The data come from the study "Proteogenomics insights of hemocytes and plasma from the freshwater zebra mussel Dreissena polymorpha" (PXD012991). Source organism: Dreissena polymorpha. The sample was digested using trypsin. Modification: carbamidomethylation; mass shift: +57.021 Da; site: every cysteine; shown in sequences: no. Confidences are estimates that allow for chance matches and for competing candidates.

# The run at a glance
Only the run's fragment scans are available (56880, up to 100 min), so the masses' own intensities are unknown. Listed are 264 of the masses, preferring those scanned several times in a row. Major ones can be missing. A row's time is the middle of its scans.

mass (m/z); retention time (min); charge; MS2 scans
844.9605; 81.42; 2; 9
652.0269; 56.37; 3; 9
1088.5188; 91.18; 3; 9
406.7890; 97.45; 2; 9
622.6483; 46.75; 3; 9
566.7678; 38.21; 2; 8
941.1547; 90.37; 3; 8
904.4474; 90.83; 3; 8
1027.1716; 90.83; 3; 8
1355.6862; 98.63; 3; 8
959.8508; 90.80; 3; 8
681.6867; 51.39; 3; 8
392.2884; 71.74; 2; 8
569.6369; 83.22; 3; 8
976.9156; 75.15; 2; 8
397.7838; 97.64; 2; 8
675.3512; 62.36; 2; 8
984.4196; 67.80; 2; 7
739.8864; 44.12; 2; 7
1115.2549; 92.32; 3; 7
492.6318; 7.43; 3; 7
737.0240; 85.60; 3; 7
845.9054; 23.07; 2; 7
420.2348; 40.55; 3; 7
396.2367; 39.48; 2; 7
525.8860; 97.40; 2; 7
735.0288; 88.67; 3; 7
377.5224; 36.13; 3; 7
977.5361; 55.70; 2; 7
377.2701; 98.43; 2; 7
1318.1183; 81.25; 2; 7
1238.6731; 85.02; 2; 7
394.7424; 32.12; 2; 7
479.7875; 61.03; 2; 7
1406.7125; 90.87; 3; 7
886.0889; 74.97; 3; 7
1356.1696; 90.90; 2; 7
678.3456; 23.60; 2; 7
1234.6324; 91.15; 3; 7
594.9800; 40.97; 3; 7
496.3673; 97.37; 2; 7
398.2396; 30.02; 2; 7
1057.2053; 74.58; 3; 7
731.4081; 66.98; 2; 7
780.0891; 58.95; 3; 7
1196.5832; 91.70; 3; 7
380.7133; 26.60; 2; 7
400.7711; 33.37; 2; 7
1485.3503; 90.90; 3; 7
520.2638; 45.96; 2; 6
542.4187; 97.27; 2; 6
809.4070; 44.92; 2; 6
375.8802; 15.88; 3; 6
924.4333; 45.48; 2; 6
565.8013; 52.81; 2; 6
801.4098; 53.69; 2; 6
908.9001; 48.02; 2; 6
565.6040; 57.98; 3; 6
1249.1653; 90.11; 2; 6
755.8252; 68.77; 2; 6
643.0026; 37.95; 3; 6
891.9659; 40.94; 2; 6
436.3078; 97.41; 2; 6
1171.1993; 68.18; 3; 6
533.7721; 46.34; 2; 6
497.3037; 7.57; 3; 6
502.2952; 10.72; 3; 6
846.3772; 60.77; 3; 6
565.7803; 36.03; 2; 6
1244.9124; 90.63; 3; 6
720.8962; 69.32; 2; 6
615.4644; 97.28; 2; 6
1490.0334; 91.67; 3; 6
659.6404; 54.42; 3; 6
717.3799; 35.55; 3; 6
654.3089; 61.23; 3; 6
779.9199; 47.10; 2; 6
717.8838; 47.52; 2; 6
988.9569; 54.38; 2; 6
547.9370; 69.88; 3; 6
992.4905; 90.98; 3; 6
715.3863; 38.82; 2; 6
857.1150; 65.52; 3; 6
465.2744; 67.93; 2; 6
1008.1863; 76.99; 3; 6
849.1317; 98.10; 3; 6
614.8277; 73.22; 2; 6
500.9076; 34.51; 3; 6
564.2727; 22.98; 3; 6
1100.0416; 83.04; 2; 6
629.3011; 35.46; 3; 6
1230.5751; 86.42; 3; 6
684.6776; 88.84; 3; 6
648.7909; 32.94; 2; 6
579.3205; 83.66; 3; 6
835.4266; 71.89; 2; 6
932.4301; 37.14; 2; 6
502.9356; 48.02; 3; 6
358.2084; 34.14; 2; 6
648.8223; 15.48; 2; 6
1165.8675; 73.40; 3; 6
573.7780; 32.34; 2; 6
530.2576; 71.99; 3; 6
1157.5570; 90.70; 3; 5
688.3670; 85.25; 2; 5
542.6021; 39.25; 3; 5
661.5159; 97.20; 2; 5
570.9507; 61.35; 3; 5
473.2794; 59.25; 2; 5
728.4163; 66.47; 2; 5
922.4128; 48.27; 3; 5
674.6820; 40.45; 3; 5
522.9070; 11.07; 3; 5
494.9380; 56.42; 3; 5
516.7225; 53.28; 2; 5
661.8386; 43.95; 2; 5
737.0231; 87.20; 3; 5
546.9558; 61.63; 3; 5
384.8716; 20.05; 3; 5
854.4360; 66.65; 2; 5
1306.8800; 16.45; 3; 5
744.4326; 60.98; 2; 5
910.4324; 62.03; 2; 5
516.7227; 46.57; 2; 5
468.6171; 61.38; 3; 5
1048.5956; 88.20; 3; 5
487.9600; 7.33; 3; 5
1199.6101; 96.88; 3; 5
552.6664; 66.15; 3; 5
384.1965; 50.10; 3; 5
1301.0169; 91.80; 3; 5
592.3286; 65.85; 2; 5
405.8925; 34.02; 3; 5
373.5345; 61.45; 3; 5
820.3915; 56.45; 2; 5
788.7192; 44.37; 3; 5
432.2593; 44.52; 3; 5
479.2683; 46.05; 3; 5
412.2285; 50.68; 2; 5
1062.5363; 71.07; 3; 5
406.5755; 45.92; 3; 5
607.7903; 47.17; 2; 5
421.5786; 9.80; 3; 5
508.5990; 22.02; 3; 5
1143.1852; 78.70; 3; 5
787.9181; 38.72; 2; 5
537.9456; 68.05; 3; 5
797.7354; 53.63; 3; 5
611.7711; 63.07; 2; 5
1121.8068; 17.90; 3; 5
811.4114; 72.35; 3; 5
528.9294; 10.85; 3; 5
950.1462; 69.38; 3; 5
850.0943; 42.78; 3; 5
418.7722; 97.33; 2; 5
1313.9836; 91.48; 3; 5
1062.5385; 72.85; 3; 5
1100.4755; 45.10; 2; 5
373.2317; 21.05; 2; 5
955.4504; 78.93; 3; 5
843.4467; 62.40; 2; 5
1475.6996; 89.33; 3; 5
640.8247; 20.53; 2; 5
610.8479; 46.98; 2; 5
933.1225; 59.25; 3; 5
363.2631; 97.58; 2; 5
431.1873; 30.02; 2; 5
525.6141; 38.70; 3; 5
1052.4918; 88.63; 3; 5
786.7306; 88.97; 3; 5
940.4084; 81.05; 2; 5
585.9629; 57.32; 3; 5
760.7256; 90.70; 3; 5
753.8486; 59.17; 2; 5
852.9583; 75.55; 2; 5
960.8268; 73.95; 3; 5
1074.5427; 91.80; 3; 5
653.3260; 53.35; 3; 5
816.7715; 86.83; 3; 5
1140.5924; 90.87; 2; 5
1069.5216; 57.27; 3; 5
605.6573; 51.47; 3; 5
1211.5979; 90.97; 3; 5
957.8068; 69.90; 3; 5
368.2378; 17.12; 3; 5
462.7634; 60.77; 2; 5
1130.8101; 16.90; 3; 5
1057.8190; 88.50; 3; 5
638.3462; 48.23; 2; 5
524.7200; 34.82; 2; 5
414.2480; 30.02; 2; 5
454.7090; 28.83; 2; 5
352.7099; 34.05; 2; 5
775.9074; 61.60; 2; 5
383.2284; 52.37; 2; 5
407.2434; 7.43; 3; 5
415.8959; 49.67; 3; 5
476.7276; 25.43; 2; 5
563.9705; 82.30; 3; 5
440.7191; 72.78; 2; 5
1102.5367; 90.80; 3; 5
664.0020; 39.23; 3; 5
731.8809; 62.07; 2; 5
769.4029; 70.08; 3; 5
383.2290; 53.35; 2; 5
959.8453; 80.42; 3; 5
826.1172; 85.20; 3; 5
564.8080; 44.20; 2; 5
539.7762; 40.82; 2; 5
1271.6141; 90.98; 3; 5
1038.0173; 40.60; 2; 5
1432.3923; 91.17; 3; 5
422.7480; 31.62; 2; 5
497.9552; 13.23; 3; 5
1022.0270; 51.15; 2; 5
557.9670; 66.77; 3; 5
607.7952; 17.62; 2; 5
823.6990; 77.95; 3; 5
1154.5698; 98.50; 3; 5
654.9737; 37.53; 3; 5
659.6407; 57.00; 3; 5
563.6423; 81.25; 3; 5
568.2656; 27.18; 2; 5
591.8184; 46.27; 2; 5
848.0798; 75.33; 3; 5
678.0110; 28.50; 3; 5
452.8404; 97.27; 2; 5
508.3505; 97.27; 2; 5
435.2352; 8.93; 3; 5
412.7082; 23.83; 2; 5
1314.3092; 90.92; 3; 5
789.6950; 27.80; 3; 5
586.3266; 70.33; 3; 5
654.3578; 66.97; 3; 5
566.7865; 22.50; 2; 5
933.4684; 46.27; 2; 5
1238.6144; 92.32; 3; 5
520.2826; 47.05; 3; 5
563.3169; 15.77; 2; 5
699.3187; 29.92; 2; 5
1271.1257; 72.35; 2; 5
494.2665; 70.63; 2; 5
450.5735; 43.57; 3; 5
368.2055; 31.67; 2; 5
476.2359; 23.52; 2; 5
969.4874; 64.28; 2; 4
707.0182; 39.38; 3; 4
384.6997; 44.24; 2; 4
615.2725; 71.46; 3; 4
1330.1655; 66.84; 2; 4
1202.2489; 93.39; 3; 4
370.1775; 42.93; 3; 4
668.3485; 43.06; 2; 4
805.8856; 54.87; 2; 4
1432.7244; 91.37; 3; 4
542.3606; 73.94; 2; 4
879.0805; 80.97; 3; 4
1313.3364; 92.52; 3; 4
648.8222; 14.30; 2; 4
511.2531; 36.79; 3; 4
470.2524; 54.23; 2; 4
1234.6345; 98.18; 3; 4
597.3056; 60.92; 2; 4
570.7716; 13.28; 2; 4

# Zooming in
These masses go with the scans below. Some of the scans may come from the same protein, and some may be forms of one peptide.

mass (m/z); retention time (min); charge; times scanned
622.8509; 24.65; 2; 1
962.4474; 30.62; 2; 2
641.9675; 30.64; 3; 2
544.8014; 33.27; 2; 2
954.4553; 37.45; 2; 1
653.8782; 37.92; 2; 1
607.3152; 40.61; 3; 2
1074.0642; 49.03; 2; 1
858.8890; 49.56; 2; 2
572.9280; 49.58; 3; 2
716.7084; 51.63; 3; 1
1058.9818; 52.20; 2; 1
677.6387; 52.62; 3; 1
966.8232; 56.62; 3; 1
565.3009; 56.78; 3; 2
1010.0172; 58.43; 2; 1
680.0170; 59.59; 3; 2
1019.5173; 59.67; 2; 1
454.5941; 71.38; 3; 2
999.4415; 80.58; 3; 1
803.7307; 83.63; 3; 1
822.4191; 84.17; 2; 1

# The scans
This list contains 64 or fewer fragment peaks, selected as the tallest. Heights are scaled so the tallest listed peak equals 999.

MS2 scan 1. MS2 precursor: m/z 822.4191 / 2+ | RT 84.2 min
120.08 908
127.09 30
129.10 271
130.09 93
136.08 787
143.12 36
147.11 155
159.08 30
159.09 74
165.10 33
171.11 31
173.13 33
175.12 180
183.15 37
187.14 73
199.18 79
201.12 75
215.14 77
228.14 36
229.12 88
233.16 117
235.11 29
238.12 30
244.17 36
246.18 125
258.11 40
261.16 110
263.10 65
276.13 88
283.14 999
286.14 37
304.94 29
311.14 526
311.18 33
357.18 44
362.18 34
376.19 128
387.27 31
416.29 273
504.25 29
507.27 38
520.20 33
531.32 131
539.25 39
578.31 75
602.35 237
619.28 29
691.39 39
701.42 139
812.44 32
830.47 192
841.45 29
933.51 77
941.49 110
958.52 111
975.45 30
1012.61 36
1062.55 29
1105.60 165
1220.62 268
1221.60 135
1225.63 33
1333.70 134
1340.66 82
ID: YFLDFQEVADGLVK
ID confidence: confident
Annotated peaks: immonium F at 120.08, y1-H2O at 129.10, y1-NH3 at 130.09, immonium Y at 136.08, internal-VA-CO at 143.12, y1 at 147.11, internal-VA at 171.11, internal-LD-CO at 201.12, internal-LD at 229.12, internal-FL-CO at 233.16, internal-DF-CO at 235.11, y2 at 246.18, internal-QE at 258.11, internal-FL at 261.16, internal-DF at 263.10, internal-FQ at 276.13, a2 at 283.14, internal-VAD at 286.14, b2 at 311.14, internal-QEV at 357.18, internal-FLD at 376.19, y4 at 416.29, internal-LDFQ at 504.25, internal-DFQE at 520.20, y5 at 531.32, b4 at 539.25, y6 at 602.35, y7 at 701.42, y8-H2O at 812.44, y8 at 830.47, y9-NH3 at 941.49, y9 at 958.52, y10 at 1105.60, y11 at 1220.62, y12 at 1333.70

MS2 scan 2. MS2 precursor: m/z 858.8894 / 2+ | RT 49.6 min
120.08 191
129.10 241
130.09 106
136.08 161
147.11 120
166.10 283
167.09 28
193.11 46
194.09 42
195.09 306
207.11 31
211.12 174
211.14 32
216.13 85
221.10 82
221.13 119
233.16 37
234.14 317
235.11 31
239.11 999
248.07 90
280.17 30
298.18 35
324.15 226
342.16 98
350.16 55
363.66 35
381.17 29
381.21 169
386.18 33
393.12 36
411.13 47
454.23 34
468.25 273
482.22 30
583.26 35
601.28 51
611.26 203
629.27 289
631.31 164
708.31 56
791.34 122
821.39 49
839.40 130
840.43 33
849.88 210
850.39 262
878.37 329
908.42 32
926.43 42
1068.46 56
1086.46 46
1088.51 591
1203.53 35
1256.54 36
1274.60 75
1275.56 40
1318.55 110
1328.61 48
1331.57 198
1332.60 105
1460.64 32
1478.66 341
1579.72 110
ID: HTFGGEPISCYSFSK
ID confidence: confident
Annotated peaks: immonium F at 120.08, y1-H2O at 129.10, y1-NH3 at 130.09, immonium Y at 136.08, y1 at 147.11, internal-SF-CO at 207.11, a2 at 211.12, internal-PI at 211.14, y2-H2O at 216.13, b2-H2O at 221.10, y2 at 234.14, internal-SF at 235.11, b2 at 239.11, internal-SC at 248.07, internal-PIS-H2O at 280.17, internal-PIS at 298.18, b7^2 at 363.66, y3 at 381.21, b3 at 386.18, internal-SCY-H2O at 393.12, internal-SCY at 411.13, y4 at 468.25, b5-H2O at 482.22, b6-H2O at 611.26, b6 at 629.27, y5 at 631.31, b7-H2O at 708.31, y6 at 791.34, b8-H2O at 821.39, b8 at 839.40, prec-H2O^2 at 849.88, prec-H2O^2 13C at 850.39, y7 at 878.37, b9-H2O at 908.42, b9 at 926.43, b10-H2O at 1068.46, b10 at 1086.46, y9 at 1088.51, y11-H2O at 1256.54, b12-H2O at 1318.55, y12 at 1331.57, y13-H2O at 1460.64, y13 at 1478.66, y14 at 1579.72

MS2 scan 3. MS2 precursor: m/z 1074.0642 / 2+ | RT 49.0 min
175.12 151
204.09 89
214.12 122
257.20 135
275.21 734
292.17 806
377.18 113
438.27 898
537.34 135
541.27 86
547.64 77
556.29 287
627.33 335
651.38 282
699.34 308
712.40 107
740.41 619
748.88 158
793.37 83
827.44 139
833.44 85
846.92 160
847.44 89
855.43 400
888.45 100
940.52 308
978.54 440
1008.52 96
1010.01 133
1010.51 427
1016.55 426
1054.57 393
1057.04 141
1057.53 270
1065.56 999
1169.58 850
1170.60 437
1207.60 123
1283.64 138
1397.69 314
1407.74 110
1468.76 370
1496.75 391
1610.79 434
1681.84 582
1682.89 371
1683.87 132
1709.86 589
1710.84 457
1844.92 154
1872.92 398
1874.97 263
ID: DRNGLALSLNDNNVNVYKK
ID confidence: confident
Annotated peaks: internal-NV at 214.12, y2-H2O at 257.20, y2 at 275.21, internal-YK at 292.17, internal-NVY at 377.18, y3 at 438.27, y4 at 537.34, b5 at 556.29, b6 at 627.33, y5 at 651.38, b13^2 at 699.34, b7 at 740.41, b14^2 at 748.88, b8 at 827.44, b16-NH3^2 at 846.92, b16^2 at 855.43, b9 at 940.52, y8 at 978.54, y18^2 at 1016.55, b10 at 1054.57, prec-NH3^2 at 1065.56, b11 at 1169.58, y10 at 1207.60, b12 at 1283.64, b13 at 1397.69, y12 at 1407.74, a14 at 1468.76, b14 at 1496.75, b15 at 1610.79, b16 at 1709.86, a17 at 1844.92, b17 at 1872.92

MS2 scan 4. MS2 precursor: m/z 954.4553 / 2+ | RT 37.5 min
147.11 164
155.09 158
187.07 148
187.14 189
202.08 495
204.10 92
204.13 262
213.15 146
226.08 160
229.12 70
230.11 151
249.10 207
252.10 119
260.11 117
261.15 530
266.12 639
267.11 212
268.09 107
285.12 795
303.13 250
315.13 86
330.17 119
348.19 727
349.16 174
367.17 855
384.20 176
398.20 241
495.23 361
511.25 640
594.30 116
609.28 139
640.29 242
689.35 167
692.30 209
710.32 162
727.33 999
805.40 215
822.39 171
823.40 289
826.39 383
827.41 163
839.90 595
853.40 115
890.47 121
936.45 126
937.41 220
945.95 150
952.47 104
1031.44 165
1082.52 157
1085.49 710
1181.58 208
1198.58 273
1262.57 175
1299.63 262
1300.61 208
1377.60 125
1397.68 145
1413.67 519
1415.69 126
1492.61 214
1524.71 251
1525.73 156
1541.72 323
ID: TQHQNTIMQVSEYSGGK
ID confidence: fairly confident
Annotated peaks: y1 at 147.11, internal-SGG at 202.08, y2 at 204.13, b2 at 230.11, internal-MQ at 260.11, y3 at 261.15, internal-QH at 266.12, y4-H2O at 330.17, y4 at 348.19, b3-H2O at 349.16, b3 at 367.17, b4 at 495.23, y5 at 511.25, b5 at 609.28, y6 at 640.29, b6-H2O at 692.30, b6 at 710.32, y7 at 727.33, b7-H2O at 805.40, b7 at 823.40, y8 at 826.39, y15^2 at 839.90, b8-H2O at 936.45, b8-NH3 at 937.41, b9 at 1082.52, y10 at 1085.49, b10 at 1181.58, y11 at 1198.58, y12 at 1299.63, y13 at 1413.67, y14-NH3 at 1524.71, y14 at 1541.72

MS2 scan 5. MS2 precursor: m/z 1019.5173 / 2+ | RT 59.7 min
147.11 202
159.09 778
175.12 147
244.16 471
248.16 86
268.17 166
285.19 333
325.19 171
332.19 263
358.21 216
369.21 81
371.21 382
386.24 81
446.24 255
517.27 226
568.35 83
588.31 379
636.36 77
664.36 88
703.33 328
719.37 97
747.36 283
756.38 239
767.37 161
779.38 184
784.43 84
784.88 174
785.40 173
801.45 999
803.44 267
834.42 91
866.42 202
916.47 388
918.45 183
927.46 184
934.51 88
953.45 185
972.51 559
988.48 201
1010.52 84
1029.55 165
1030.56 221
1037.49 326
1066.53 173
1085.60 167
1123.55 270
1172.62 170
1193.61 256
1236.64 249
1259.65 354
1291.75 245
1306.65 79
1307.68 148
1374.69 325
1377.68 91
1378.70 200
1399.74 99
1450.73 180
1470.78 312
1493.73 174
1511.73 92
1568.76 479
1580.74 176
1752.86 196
ID: LAWVGHDSSIGIVDAANGQK
ID confidence: confident
Annotated peaks: y1 at 147.11, immonium W at 159.09, y3 at 332.19, b3 at 371.21, y4 at 446.24, y5 at 517.27, y6 at 588.31, a6 at 636.36, b6 at 664.36, y7 at 703.33, y15-H2O^2 at 747.36, y15^2 at 756.38, b7 at 779.38, y16^2 at 784.88, y17^2 at 834.42, b8 at 866.42, y18-H2O^2 at 918.45, y18^2 at 927.46, b9 at 953.45, y10 at 972.51, prec-H2O^2 at 1010.52, b10 at 1066.53, y11 at 1085.60, b11 at 1123.55, y12 at 1172.62, b12 at 1236.64, y13 at 1259.65, y14 at 1374.69, b14 at 1450.73, y15-H2O at 1493.73, y15 at 1511.73, y16 at 1568.76

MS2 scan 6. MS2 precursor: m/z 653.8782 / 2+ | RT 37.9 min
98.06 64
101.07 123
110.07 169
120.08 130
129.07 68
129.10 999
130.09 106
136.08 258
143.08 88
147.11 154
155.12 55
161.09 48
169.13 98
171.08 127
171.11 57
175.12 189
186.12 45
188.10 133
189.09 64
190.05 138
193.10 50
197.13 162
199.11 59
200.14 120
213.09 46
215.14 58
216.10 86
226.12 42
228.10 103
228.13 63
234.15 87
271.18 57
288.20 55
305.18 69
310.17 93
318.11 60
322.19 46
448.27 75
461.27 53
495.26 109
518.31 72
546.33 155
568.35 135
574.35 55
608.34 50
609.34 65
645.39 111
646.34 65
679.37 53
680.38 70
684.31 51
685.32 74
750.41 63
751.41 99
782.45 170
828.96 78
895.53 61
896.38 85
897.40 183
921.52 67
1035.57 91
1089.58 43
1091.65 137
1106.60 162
ID: NTPVIHAIGVASK
ID confidence: confident
Annotated peaks: immonium H at 110.07, y1-H2O at 129.10, y1-NH3 at 130.09, y1 at 147.11, a2 at 188.10, b2 at 216.10, internal-GVA at 228.13, y2 at 234.15, y3 at 305.18, internal-IHA at 322.19, y9^2 at 448.27, y5 at 461.27, internal-PVIHA at 518.31, y11^2 at 546.33, y6 at 574.35, y7 at 645.39, y8 at 782.45, y9 at 895.53, y11 at 1091.65

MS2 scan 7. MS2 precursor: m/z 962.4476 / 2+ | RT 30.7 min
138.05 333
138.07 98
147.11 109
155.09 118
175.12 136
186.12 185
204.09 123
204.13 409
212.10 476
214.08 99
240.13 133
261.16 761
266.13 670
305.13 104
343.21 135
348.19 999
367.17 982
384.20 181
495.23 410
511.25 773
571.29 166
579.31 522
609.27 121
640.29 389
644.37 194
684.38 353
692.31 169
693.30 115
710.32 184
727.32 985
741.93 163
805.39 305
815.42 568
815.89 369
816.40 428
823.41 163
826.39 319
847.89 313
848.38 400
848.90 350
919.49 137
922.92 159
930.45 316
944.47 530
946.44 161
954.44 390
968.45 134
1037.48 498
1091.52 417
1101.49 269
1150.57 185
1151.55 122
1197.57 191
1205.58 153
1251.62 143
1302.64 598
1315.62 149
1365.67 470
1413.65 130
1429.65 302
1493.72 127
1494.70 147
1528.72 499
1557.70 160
Relative to scan 4, the neutral mass is about 15.98 Da heavier. Shared peaks include that scan's y1, y2, y3, y4, y5, y6, y7 and y8. Moved by the same mass: scan 4's b10 to 1197.57, y10 to 1101.49, y12 to 1315.62, y13 to 1429.65, y14 to 1557.70.
ID: TQHQNTIM[+15.9949]QVSEYSGGK
ID confidence: confident
Annotated peaks: y1 at 147.11, y2-H2O at 186.12, y2 at 204.13, b2-H2O at 212.10, y3 at 261.16, internal-QH at 266.13, y4 at 348.19, b3 at 367.17, b4 at 495.23, y5 at 511.25, b5 at 609.27, y6 at 640.29, b6-H2O at 692.31, b6-NH3 at 693.30, b6 at 710.32, y7 at 727.32, b7-H2O at 805.39, y15-CH4SO^2 at 815.89, b7 at 823.41, y8 at 826.39, y15^2 at 847.89, prec-CH4SO^2 at 930.45, y9 at 954.44, y10-CH4SO at 1037.48, y10 at 1101.49, y11-CH4SO at 1150.57, b10 at 1197.57, y12-CH4SO at 1251.62, y12 at 1315.62, y13-CH4SO at 1365.67, b12 at 1413.65, y13 at 1429.65, y14-CH4SO at 1493.72, y14 at 1557.70

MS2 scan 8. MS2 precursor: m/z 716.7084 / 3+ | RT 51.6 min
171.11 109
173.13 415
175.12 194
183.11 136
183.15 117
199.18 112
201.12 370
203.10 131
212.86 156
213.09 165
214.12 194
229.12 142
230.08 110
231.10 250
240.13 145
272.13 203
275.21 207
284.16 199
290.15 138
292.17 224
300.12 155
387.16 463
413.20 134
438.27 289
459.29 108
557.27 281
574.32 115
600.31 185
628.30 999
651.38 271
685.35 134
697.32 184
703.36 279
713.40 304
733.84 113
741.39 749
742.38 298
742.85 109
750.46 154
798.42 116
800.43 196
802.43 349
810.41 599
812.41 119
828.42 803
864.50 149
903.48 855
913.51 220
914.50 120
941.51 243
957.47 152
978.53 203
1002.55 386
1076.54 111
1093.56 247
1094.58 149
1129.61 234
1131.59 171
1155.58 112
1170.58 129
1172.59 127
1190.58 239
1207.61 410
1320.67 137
Relative to scan 3, the neutral mass is about 0.99 Da heavier. Recurring here: scan 3's y2, y3, y5, y8 and y10. Moved by the same mass: scan 3's b5 to 557.27, b6 to 628.30, b7 to 741.39, b8 to 828.42, b9 to 941.51.
ID: DRN[+0.9840]GLALSLNDNNVNVYKK
ID confidence: confident
Annotated peaks: internal-GL at 171.11, internal-LS-CO at 173.13, internal-LS-H2O at 183.11, internal-LS at 201.12, internal-NV at 214.12, internal-ND at 230.08, b2 at 272.13, y2 at 275.21, internal-YK at 292.17, b3 at 387.16, y3 at 438.27, b5 at 557.27, a6 at 600.31, b6 at 628.30, y5 at 651.38, a7 at 713.40, b7 at 741.39, y6 at 750.46, a8 at 800.43, b8-H2O at 810.41, b8 at 828.42, y7 at 864.50, a9 at 913.51, b9 at 941.51, y8 at 978.53, y9-NH3 at 1076.54, y9 at 1093.56, b11 at 1170.58, y10-NH3 at 1190.58, y10 at 1207.61, y11 at 1320.67

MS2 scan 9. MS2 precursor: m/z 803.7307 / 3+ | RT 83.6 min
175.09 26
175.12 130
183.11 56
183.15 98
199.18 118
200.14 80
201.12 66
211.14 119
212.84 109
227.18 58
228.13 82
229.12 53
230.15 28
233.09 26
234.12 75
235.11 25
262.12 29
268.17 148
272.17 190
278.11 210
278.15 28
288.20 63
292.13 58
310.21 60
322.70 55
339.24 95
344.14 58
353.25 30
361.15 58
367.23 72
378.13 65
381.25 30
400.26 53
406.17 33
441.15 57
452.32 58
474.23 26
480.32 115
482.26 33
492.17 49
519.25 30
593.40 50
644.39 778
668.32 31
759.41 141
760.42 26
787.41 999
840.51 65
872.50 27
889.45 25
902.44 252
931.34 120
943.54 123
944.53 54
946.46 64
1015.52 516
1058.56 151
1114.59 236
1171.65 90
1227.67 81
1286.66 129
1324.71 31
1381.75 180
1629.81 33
ID: GAYNINFDDIDLDAIDPFKPR
ID confidence: confident
Annotated peaks: y1 at 175.12, y2 at 272.17, b3 at 292.13, y5^2 at 322.70, internal-DDI at 344.14, internal-FDD at 378.13, y3 at 400.26, b4 at 406.17, b5 at 519.25, y5 at 644.39, y6 at 759.41, y7 at 872.50, y8 at 943.54, y9 at 1058.56, y10 at 1171.65, y11 at 1286.66, y12-H2O at 1381.75, y14 at 1629.81

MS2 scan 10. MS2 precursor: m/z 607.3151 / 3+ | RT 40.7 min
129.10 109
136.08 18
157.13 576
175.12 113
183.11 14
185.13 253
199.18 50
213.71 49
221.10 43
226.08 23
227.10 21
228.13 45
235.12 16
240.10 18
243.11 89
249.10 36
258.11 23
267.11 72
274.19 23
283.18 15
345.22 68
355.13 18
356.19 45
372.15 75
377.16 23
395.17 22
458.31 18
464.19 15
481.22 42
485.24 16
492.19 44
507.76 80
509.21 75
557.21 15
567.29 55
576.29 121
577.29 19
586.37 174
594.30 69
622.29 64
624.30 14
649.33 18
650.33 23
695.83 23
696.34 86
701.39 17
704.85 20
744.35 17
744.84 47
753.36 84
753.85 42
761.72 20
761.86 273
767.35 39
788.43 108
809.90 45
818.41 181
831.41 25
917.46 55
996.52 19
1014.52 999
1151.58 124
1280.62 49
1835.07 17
ID: unknown

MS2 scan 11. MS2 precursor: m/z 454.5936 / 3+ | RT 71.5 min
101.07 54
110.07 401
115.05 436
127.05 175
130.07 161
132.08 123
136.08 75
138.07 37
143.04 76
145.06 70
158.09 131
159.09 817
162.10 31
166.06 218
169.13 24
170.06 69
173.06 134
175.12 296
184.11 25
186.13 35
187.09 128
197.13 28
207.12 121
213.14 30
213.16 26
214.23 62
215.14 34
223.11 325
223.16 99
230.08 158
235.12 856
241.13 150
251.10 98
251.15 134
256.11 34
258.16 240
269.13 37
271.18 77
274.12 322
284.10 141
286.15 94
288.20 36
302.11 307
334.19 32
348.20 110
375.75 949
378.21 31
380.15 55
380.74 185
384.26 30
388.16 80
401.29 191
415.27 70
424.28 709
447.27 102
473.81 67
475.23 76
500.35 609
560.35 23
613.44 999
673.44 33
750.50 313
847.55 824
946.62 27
ID: GGDWVPHLVILR
ID confidence: confident
Annotated peaks: immonium H at 110.07, b2 at 115.05, internal-GD-CO at 145.06, y1-NH3 at 158.09, immonium W at 159.09, internal-VP-CO at 169.13, internal-GD at 173.06, y1 at 175.12, internal-VP at 197.13, internal-PH-CO at 207.12, internal-LV at 213.16, internal-HL-CO at 223.16, b3 at 230.08, internal-PH at 235.12, internal-HL at 251.15, y2-NH3 at 271.18, internal-DW-CO at 274.12, y2 at 288.20, internal-DW at 302.11, internal-VPH at 334.19, internal-PHL at 348.20, y6^2 at 375.75, y3-NH3 at 384.26, y3 at 401.29, y7^2 at 424.28, internal-VPHL at 447.27, y8^2 at 473.81, y4 at 500.35, y5 at 613.44, internal-PHLVIL at 673.44, y6 at 750.50, y7 at 847.55, y8 at 946.62

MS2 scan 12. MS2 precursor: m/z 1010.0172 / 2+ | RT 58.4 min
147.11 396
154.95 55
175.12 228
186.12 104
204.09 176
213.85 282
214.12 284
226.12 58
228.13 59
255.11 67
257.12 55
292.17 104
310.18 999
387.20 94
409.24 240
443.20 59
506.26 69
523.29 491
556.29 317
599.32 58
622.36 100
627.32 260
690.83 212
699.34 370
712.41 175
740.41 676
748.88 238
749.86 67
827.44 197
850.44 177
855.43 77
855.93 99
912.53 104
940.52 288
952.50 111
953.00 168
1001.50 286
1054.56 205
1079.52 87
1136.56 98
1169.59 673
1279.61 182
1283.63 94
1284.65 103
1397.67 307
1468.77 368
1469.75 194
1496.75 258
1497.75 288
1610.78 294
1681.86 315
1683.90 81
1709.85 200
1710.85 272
Relative to scan 3, the neutral mass is about 128.09 Da lighter. The peaks in common include that scan's b12, b13, b13^2, b14, b14^2, b15, b16 and b16^2. Moved by the same mass: scan 3's y2 to 147.11 (y1 here), y3 to 310.18 (y2 here), y4 to 409.24 (y3 here), y5 to 523.29 (y4 here), y8 to 850.44 (y7 here).
ID: DRNGLALSLNDNNVNVYK
ID confidence: confident
Annotated peaks: y1 at 147.11, internal-NV-CO at 186.12, internal-NV at 214.12, internal-LN at 228.13, b2-NH3 at 255.11, y2-H2O at 292.17, y2 at 310.18, y3 at 409.24, b4 at 443.20, y4-NH3 at 506.26, y4 at 523.29, b5 at 556.29, a6 at 599.32, y5 at 622.36, b6 at 627.32, b13-NH3^2 at 690.83, b13^2 at 699.34, a7 at 712.41, b7 at 740.41, b14^2 at 748.88, b8 at 827.44, y7 at 850.44, b16^2 at 855.43, b16^2 13C at 855.93, a9 at 912.53, b9 at 940.52, y17^2 at 952.50, y17^2 13C at 953.00, prec-NH3^2 at 1001.50, b10 at 1054.56, y9 at 1079.52, b11 at 1169.59, y11 at 1279.61, b12 at 1283.63, b12 13C at 1284.65, b13 at 1397.67, b14 at 1496.75, b14 13C at 1497.75, b15 at 1610.78, a16 at 1681.86, b16 at 1709.85, b16 13C at 1710.85

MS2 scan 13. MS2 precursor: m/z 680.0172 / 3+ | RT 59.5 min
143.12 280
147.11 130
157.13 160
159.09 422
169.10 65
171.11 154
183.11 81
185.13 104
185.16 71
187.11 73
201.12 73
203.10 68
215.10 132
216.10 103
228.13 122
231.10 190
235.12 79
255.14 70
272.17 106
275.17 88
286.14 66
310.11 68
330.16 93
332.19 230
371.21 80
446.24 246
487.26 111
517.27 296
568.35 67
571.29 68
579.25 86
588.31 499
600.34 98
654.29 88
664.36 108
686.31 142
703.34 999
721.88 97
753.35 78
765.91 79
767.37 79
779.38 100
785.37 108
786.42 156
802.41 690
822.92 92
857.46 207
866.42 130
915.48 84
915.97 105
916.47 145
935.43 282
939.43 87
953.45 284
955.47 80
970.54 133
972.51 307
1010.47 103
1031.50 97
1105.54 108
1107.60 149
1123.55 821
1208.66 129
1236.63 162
Same neutral mass as scan 5, in a different charge state and at about the same time. Recurring here: scan 5's b12, y1, y3, y4, y5, y6, y7 and y10.
ID: LAWVGHDSSIGIVDAANGQK
ID confidence: confident
Annotated peaks: internal-IG-CO at 143.12, y1 at 147.11, a2 at 157.13, immonium W at 159.09, internal-IG at 171.11, internal-SI-H2O at 183.11, b2 at 185.13, internal-VD-CO at 187.11, internal-SI at 201.12, internal-VD at 215.10, y2 at 275.17, internal-VDA at 286.14, internal-GHD at 310.11, y3 at 332.19, b3 at 371.21, y4 at 446.24, y5 at 517.27, y6-NH3 at 571.29, y6 at 588.31, b6 at 664.36, y7-NH3 at 686.31, y7 at 703.34, b7 at 779.38, y8 at 802.41, b8 at 866.42, y9 at 915.48, b9-H2O at 935.43, b9 at 953.45, y10 at 972.51, b11-H2O at 1105.54, b11 at 1123.55, b12 at 1236.63

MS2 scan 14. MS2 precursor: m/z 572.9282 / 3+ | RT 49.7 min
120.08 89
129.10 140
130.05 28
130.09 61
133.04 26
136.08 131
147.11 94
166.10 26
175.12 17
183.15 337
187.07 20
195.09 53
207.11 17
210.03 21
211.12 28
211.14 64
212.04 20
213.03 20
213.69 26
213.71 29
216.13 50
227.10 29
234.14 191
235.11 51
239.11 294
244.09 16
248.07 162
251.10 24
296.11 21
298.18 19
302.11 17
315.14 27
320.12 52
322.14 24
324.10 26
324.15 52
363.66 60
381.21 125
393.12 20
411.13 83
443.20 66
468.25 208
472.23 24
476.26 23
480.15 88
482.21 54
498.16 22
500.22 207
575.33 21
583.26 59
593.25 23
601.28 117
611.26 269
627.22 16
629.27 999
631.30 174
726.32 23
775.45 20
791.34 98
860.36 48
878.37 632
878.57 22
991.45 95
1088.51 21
Same neutral mass as scan 2, at another charge and at about the same time. Shared peaks include scan 2's y1, y2, y3, y4, y5, y6, y7 and y9.
ID: HTFGGEPISCYSFSK
ID confidence: confident
Annotated peaks: immonium F at 120.08, y1-H2O at 129.10, y1-NH3 at 130.09, immonium C(cam) at 133.04, immonium Y at 136.08, y1 at 147.11, internal-PI-CO at 183.15, internal-GE at 187.07, internal-SF-CO at 207.11, a2 at 211.12, internal-PI at 211.14, y2-H2O at 216.13, internal-EP at 227.10, y2 at 234.14, internal-SF at 235.11, b2 at 239.11, internal-GGE at 244.09, internal-SC at 248.07, internal-YS at 251.10, internal-CY-CO at 296.11, internal-PIS at 298.18, b6^2 at 315.14, internal-SFS at 322.14, internal-CY at 324.10, b7^2 at 363.66, y3 at 381.21, internal-SCY-H2O at 393.12, internal-SCY at 411.13, b4 at 443.20, y4 at 468.25, a5 at 472.23, b5-H2O at 482.21, internal-SCYS at 498.16, b5 at 500.22, a6 at 601.28, b6-H2O at 611.26, b6 at 629.27, y5 at 631.30, b7 at 726.32, y6 at 791.34, y7-H2O at 860.36, y7 at 878.37, y8 at 991.45, y9 at 1088.51

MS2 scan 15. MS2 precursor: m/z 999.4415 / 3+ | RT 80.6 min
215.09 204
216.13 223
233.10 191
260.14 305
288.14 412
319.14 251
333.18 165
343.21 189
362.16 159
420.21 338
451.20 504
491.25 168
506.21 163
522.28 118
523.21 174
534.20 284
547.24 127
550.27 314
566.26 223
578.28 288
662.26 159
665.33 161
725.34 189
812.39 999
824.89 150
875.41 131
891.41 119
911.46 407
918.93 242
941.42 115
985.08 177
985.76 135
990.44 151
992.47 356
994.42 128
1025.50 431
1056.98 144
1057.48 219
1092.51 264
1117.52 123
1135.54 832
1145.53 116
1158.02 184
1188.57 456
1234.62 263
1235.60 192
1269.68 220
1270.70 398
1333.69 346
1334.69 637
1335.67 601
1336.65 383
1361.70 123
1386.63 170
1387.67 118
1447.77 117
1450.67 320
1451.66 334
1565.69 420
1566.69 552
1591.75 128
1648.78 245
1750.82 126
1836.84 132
ID: MTFGNMMAEFSTGGGGWVHSVSFSASGEK
ID confidence: confident
Annotated peaks: b2-H2O at 215.09, b2 at 233.10, internal-FGN at 319.14, y3 at 333.18, b3-H2O at 362.16, y4 at 420.21, y5 at 491.25, b5-NH3 at 534.20, y6 at 578.28, y7 at 725.34, y8 at 812.39, y17^2 at 824.89, y18^2 at 875.41, y9 at 911.46, y19^2 at 918.93, y20^2 at 992.47, y21^2 at 1056.98, y21^2 13C at 1057.48, y22^2 at 1092.51, y11-H2O at 1117.52, y11 at 1135.54, y23^2 at 1158.02, y12 at 1234.62, y16 at 1591.75, y17 at 1648.78, y19 at 1836.84

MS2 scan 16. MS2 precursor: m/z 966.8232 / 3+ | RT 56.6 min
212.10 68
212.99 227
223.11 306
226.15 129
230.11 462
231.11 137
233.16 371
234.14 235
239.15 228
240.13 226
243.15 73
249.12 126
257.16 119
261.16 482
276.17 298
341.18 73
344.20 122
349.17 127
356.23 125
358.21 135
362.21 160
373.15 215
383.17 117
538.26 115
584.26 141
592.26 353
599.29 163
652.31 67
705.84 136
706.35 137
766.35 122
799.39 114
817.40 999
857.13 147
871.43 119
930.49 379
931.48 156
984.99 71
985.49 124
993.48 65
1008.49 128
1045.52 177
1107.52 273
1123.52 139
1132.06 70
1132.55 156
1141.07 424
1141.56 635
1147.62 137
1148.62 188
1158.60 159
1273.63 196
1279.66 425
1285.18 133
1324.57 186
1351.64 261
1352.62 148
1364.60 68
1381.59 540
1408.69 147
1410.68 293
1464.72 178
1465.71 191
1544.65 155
ID: IFTQKPNGNIEFVHDLDIPKGADDSK
ID confidence: confident
Annotated peaks: internal-PN at 212.10, internal-KP at 226.15, internal-TQ at 230.11, internal-FT-H2O at 231.11, a2 at 233.16, y2 at 234.14, b2-H2O at 243.15, internal-FT at 249.12, internal-QK at 257.16, b2 at 261.16, b3-H2O at 344.20, y3 at 349.17, b6^2 at 358.21, b3 at 362.21, internal-PNGN at 383.17, internal-PKGADD at 584.26, y6 at 592.26, y13^2 at 705.84, y13^2 13C at 706.35, y8-H2O at 799.39, y8 at 817.40, y9 at 930.49, b17^2 at 984.99, b17^2 13C at 985.49, y10 at 1045.52, y21-H2O^2 at 1132.06, y21-NH3^2 at 1132.55, y21^2 at 1141.07, y11 at 1158.60, y12 at 1273.63, y13 at 1410.68

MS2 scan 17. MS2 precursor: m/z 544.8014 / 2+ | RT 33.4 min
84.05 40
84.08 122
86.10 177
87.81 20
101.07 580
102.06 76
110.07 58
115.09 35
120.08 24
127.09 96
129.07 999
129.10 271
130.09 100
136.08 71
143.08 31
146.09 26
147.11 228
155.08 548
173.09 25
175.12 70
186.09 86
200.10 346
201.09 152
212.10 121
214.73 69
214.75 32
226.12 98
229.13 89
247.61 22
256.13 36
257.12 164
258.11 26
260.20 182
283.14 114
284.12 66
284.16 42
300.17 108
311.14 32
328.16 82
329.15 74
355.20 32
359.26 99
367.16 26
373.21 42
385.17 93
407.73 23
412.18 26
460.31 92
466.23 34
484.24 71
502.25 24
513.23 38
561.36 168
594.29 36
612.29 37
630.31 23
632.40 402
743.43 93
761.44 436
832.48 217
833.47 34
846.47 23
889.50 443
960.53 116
ID: GAAGAEATTVLK
ID confidence: confident
Annotated peaks: immonium E-H2O at 84.05, immonium K-NH3 at 84.08, immonium L/I at 86.10, a2 at 101.07, immonium E at 102.06, internal-AA-CO at 115.09, b2 at 129.07, y1-H2O at 129.10, y1-NH3 at 130.09, internal-AA at 143.08, y1 at 147.11, internal-AT-H2O at 155.08, internal-AT at 173.09, b3 at 200.10, internal-AE at 201.09, a4 at 229.13, b4 at 257.12, internal-GAE at 258.11, y2 at 260.20, a5 at 300.17, b5 at 328.16, internal-AGAE at 329.15, y3 at 359.26, internal-ATTV at 373.21, y8-H2O^2 at 407.73, y4 at 460.31, y5 at 561.36, y6 at 632.40, y7-H2O at 743.43, y7 at 761.44, y8 at 832.48, y9 at 889.50, y10 at 960.53

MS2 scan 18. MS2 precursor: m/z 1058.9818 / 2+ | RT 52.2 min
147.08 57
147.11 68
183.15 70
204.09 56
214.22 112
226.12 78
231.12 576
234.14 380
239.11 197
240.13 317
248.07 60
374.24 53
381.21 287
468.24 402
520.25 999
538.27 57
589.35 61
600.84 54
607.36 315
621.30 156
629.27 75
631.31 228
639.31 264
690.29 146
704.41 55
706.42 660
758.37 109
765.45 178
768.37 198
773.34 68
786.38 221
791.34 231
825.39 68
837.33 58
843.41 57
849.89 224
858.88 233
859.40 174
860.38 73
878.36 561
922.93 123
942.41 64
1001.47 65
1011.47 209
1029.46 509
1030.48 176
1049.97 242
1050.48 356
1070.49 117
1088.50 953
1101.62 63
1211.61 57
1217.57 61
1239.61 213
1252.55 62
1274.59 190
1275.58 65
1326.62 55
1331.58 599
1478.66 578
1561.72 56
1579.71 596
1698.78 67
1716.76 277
Compared with scan 2, the neutral mass is about 400.18 Da heavier. The peaks in common include scan 2's y4, y5, y6, y7, y9, y12, y13 and y14. Shifted by that mass: scan 2's b2 to 639.31 (b5 here), b3 to 786.38 (b6 here), b6 to 1029.46 (b9 here), b8 to 1239.61 (b11 here), b9 to 1326.62 (b12 here).
ID: [+42.0106]-TEKHTFGGEPISCYSFSK
ID confidence: confident
Annotated peaks: y1 at 147.11, y2 at 234.14, internal-HT at 239.11, internal-SC at 248.07, y3 at 381.21, y4 at 468.24, b4-H2O at 520.25, b4 at 538.27, b5-H2O at 621.30, y11-NH3^2 at 629.27, y5 at 631.31, b5 at 639.31, b6-H2O at 768.37, b6 at 786.38, y6 at 791.34, b7-H2O at 825.39, y15-H2O^2 at 849.89, y15^2 at 858.88, y7 at 878.36, y16^2 at 922.93, b16^2 at 942.41, a9 at 1001.47, b9-H2O at 1011.47, b9 at 1029.46, prec-H2O^2 at 1049.97, prec-NH3^2 at 1050.48, y9-H2O at 1070.49, y9 at 1088.50, a11 at 1211.61, y10 at 1217.57, b11 at 1239.61, b12 at 1326.62, y12 at 1331.58, y13 at 1478.66, y14-H2O at 1561.72, y14 at 1579.71, y15-H2O at 1698.78, y15 at 1716.76

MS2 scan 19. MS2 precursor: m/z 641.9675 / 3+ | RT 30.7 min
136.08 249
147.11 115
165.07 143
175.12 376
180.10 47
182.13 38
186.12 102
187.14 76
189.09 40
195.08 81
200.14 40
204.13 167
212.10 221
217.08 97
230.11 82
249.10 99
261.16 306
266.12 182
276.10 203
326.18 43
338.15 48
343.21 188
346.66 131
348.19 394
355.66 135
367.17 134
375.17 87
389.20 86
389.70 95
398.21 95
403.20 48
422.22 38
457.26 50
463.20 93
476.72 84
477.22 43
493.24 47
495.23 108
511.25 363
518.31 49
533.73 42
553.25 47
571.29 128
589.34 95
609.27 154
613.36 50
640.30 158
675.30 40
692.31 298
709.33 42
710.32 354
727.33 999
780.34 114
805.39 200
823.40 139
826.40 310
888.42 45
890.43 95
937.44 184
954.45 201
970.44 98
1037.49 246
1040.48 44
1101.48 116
Same neutral mass as scan 7, in a different charge state and at about the same time. Recurring here: scan 7's y3, y4, y5, y6, y7, y8, y9 and y10.
ID: TQHQNTIM[+15.9949]QVSEYSGGK
ID confidence: confident
Annotated peaks: immonium Y at 136.08, y1 at 147.11, y2-H2O at 186.12, internal-SE-CO at 189.09, y2 at 204.13, b2-H2O at 212.10, internal-SE at 217.08, b2 at 230.11, y3 at 261.16, internal-QH at 266.12, internal-M[+15.9949]Q at 276.10, b6-H2O^2 at 346.66, y4 at 348.19, b6^2 at 355.66, b3 at 367.17, internal-M[+15.9949]QV at 375.17, b7-H2O^2 at 403.20, b8-H2O^2 at 476.72, b4-H2O at 477.22, y5-H2O at 493.24, b4 at 495.23, y5 at 511.25, b5 at 609.27, y6 at 640.30, b6-H2O at 692.31, b6 at 710.32, y7 at 727.33, b13-NH3^2 at 780.34, b7-H2O at 805.39, b7 at 823.40, y8 at 826.40, y9 at 954.45, b8 at 970.44, y10-CH4SO at 1037.49, y10 at 1101.48

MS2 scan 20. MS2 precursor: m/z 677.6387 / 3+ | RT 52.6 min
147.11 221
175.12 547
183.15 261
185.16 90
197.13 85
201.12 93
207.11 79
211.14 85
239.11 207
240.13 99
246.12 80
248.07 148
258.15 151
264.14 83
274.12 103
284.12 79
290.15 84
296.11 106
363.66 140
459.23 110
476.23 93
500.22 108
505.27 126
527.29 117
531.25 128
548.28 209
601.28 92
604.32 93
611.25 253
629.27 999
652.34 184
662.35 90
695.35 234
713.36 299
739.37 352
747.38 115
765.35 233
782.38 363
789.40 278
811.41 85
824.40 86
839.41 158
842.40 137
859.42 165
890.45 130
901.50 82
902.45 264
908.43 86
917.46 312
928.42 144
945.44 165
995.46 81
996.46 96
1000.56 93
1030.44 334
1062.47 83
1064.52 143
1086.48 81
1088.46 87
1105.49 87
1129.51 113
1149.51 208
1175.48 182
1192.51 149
Relative to scan 2, the neutral mass is about 314.13 Da heavier. The peaks in common include scan 2's b2, b6, b7^2 and b8. Moved by the same mass: that scan's y2 to 548.28 (y4 here), y3 to 695.35 (y5 here), y4 to 782.38 (y6 here), y5 to 945.44 (y7 here), y7 to 1192.51 (y9 here).
ID: HTFGGEPISCYSFSK[+43.0058]DR
ID confidence: fairly confident
Annotated peaks: y1 at 175.12, internal-PI-CO at 183.15, internal-IS at 201.12, internal-PI at 211.14, b2 at 239.11, internal-SC at 248.07, internal-GEP at 284.12, y2 at 290.15, b7^2 at 363.66, b5 at 500.22, y4-NH3 at 531.25, y4 at 548.28, a6 at 601.28, b6-H2O at 611.25, b6 at 629.27, y5 at 695.35, y6-NH3 at 765.35, y6 at 782.38, a8 at 811.41, b8 at 839.41, b9-H2O at 908.43, y7-NH3 at 928.42, y7 at 945.44, y9-NH3 at 1175.48, y9 at 1192.51

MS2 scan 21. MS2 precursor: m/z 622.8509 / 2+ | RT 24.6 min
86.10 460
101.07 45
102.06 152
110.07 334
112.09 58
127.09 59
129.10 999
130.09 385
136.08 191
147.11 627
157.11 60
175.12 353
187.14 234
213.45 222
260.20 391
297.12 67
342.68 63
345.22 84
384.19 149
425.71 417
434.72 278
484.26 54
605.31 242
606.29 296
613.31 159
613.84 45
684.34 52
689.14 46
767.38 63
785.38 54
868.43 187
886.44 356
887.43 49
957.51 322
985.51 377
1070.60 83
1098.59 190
Against scan 17, the neutral mass is about 156.10 Da heavier. The peaks in common include that scan's y1 and y2. Shifted by that mass: that scan's b5 to 484.26 (b6 here).
ID: RGAAGAEATTVLK
ID confidence: confident
Annotated peaks: immonium L/I at 86.10, immonium E at 102.06, immonium R-NH3 at 112.09, y1-H2O at 129.10, y1-NH3 at 130.09, y1 at 147.11, y2 at 260.20, b8^2 at 342.68, b9-H2O^2 at 384.19, b10-H2O^2 at 434.72, b6 at 484.26, b7 at 613.31, prec-H2O^2 at 613.84, b8 at 684.34, b9-H2O at 767.38, b9 at 785.38, b10-H2O at 868.43, b10 at 886.44, a11 at 957.51, b11 at 985.51, y12-H2O at 1070.60, b12 at 1098.59

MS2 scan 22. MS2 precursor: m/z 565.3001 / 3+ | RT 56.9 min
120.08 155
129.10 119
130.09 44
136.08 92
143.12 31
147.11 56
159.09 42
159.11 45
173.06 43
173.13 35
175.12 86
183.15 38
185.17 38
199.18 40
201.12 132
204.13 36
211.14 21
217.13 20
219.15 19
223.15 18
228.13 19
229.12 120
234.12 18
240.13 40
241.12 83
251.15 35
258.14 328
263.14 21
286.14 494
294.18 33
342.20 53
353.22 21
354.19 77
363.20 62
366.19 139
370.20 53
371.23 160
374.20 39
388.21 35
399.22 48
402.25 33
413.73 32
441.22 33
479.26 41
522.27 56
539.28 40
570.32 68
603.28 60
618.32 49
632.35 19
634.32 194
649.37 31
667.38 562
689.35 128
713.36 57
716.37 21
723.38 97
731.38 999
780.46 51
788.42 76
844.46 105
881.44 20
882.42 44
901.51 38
ID: HLHHLSFVPFGFAGK
ID confidence: fairly confident
Annotated peaks: immonium F at 120.08, y1-H2O at 129.10, y1-NH3 at 130.09, y1 at 147.11, y2 at 204.13, a2 at 223.15, y5^2 at 240.13, b2 at 251.15, y3-NH3 at 258.14, b4^2 at 263.14, b6-H2O^2 at 354.19, b6^2 at 363.20, b3-H2O at 370.20, b3 at 388.21, y5 at 479.26, y13-H2O^2 at 713.36, y7 at 723.38

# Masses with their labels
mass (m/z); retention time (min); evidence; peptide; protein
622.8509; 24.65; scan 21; RGAAGAEATTVLK; Actin-related protein 2/3 complex subunit (A0A9D4RBN6)
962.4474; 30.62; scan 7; TQHQNTIM[+15.9949]QVSEYSGGK; Actin-related protein 2/3 complex subunit (A0A9D4RBN6)
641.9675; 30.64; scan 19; TQHQNTIM[+15.9949]QVSEYSGGK; Actin-related protein 2/3 complex subunit (A0A9D4RBN6)
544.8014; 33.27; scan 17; GAAGAEATTVLK; Actin-related protein 2/3 complex subunit (A0A9D4RBN6)
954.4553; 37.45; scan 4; TQHQNTIMQVSEYSGGK; Actin-related protein 2/3 complex subunit (A0A9D4RBN6)
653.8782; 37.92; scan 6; NTPVIHAIGVASK; Cytochrome P450 20A1 (A0A9D3YXV1)
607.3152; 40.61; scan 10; not assigned; -
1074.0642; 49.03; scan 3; DRNGLALSLNDNNVNVYKK; Actin-related protein 2/3 complex subunit (A0A9D4RBN6)
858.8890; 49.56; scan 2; HTFGGEPISCYSFSK; Actin-related protein 2/3 complex subunit (A0A9D4RBN6)
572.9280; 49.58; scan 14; HTFGGEPISCYSFSK; Actin-related protein 2/3 complex subunit (A0A9D4RBN6)
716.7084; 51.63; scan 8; DRN[+0.9840]GLALSLNDNNVNVYKK; Actin-related protein 2/3 complex subunit (A0A9D4RBN6)
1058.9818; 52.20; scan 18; [+42.0106]-TEKHTFGGEPISCYSFSK; Actin-related protein 2/3 complex subunit (A0A9D4RBN6)
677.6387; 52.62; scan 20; HTFGGEPISCYSFSK[+43.0058]DR; Actin-related protein 2/3 complex subunit (A0A9D4RBN6)
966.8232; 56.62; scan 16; IFTQKPNGNIEFVHDLDIPKGADDSK; Actin-related protein 2/3 complex subunit (A0A9D4RBN6)
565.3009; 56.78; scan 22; HLHHLSFVPFGFAGK; Cytochrome P450 20A1 (A0A9D3YXV1)
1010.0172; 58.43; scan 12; DRNGLALSLNDNNVNVYK; Actin-related protein 2/3 complex subunit (A0A9D4RBN6)
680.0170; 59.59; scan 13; LAWVGHDSSIGIVDAANGQK; Actin-related protein 2/3 complex subunit (A0A9D4RBN6)
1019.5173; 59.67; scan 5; LAWVGHDSSIGIVDAANGQK; Actin-related protein 2/3 complex subunit (A0A9D4RBN6)
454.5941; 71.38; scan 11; GGDWVPHLVILR; Actin-related protein 2/3 complex subunit (A0A9D4RBN6)
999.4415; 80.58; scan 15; MTFGNMMAEFSTGGGGWVHSVSFSASGEK; Actin-related protein 2/3 complex subunit (A0A9D4RBN6)
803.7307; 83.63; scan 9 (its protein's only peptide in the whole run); GAYNINFDDIDLDAIDPFKPR; Transforming acidic coiled-coil-containing protein C-terminal domain-containing protein (A0A9D3YZ11) (rests on one peptide)
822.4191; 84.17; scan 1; YFLDFQEVADGLVK; Cytochrome P450 20A1 (A0A9D3YXV1)

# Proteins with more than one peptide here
- Scans 1, 6 and 22: 3 peptides of Cytochrome P450 20A1 (DPMN_065810, A0A9D3YXV1). These scans cover residues 140-153, 361-373 and 395-409 of its 712 residues.
- Scans 2, 3, 4, 5, 7, 8, 11, 12, 13, 14, 15, 16, 17, 18, 19, 20 and 21: 12 peptides of Actin-related protein 2/3 complex subunit (DPMN_024500, A0A9D4RBN6). These scans cover residues 2-38, 84-95, 190-238, 271-296 and 309-338 of its 371 residues.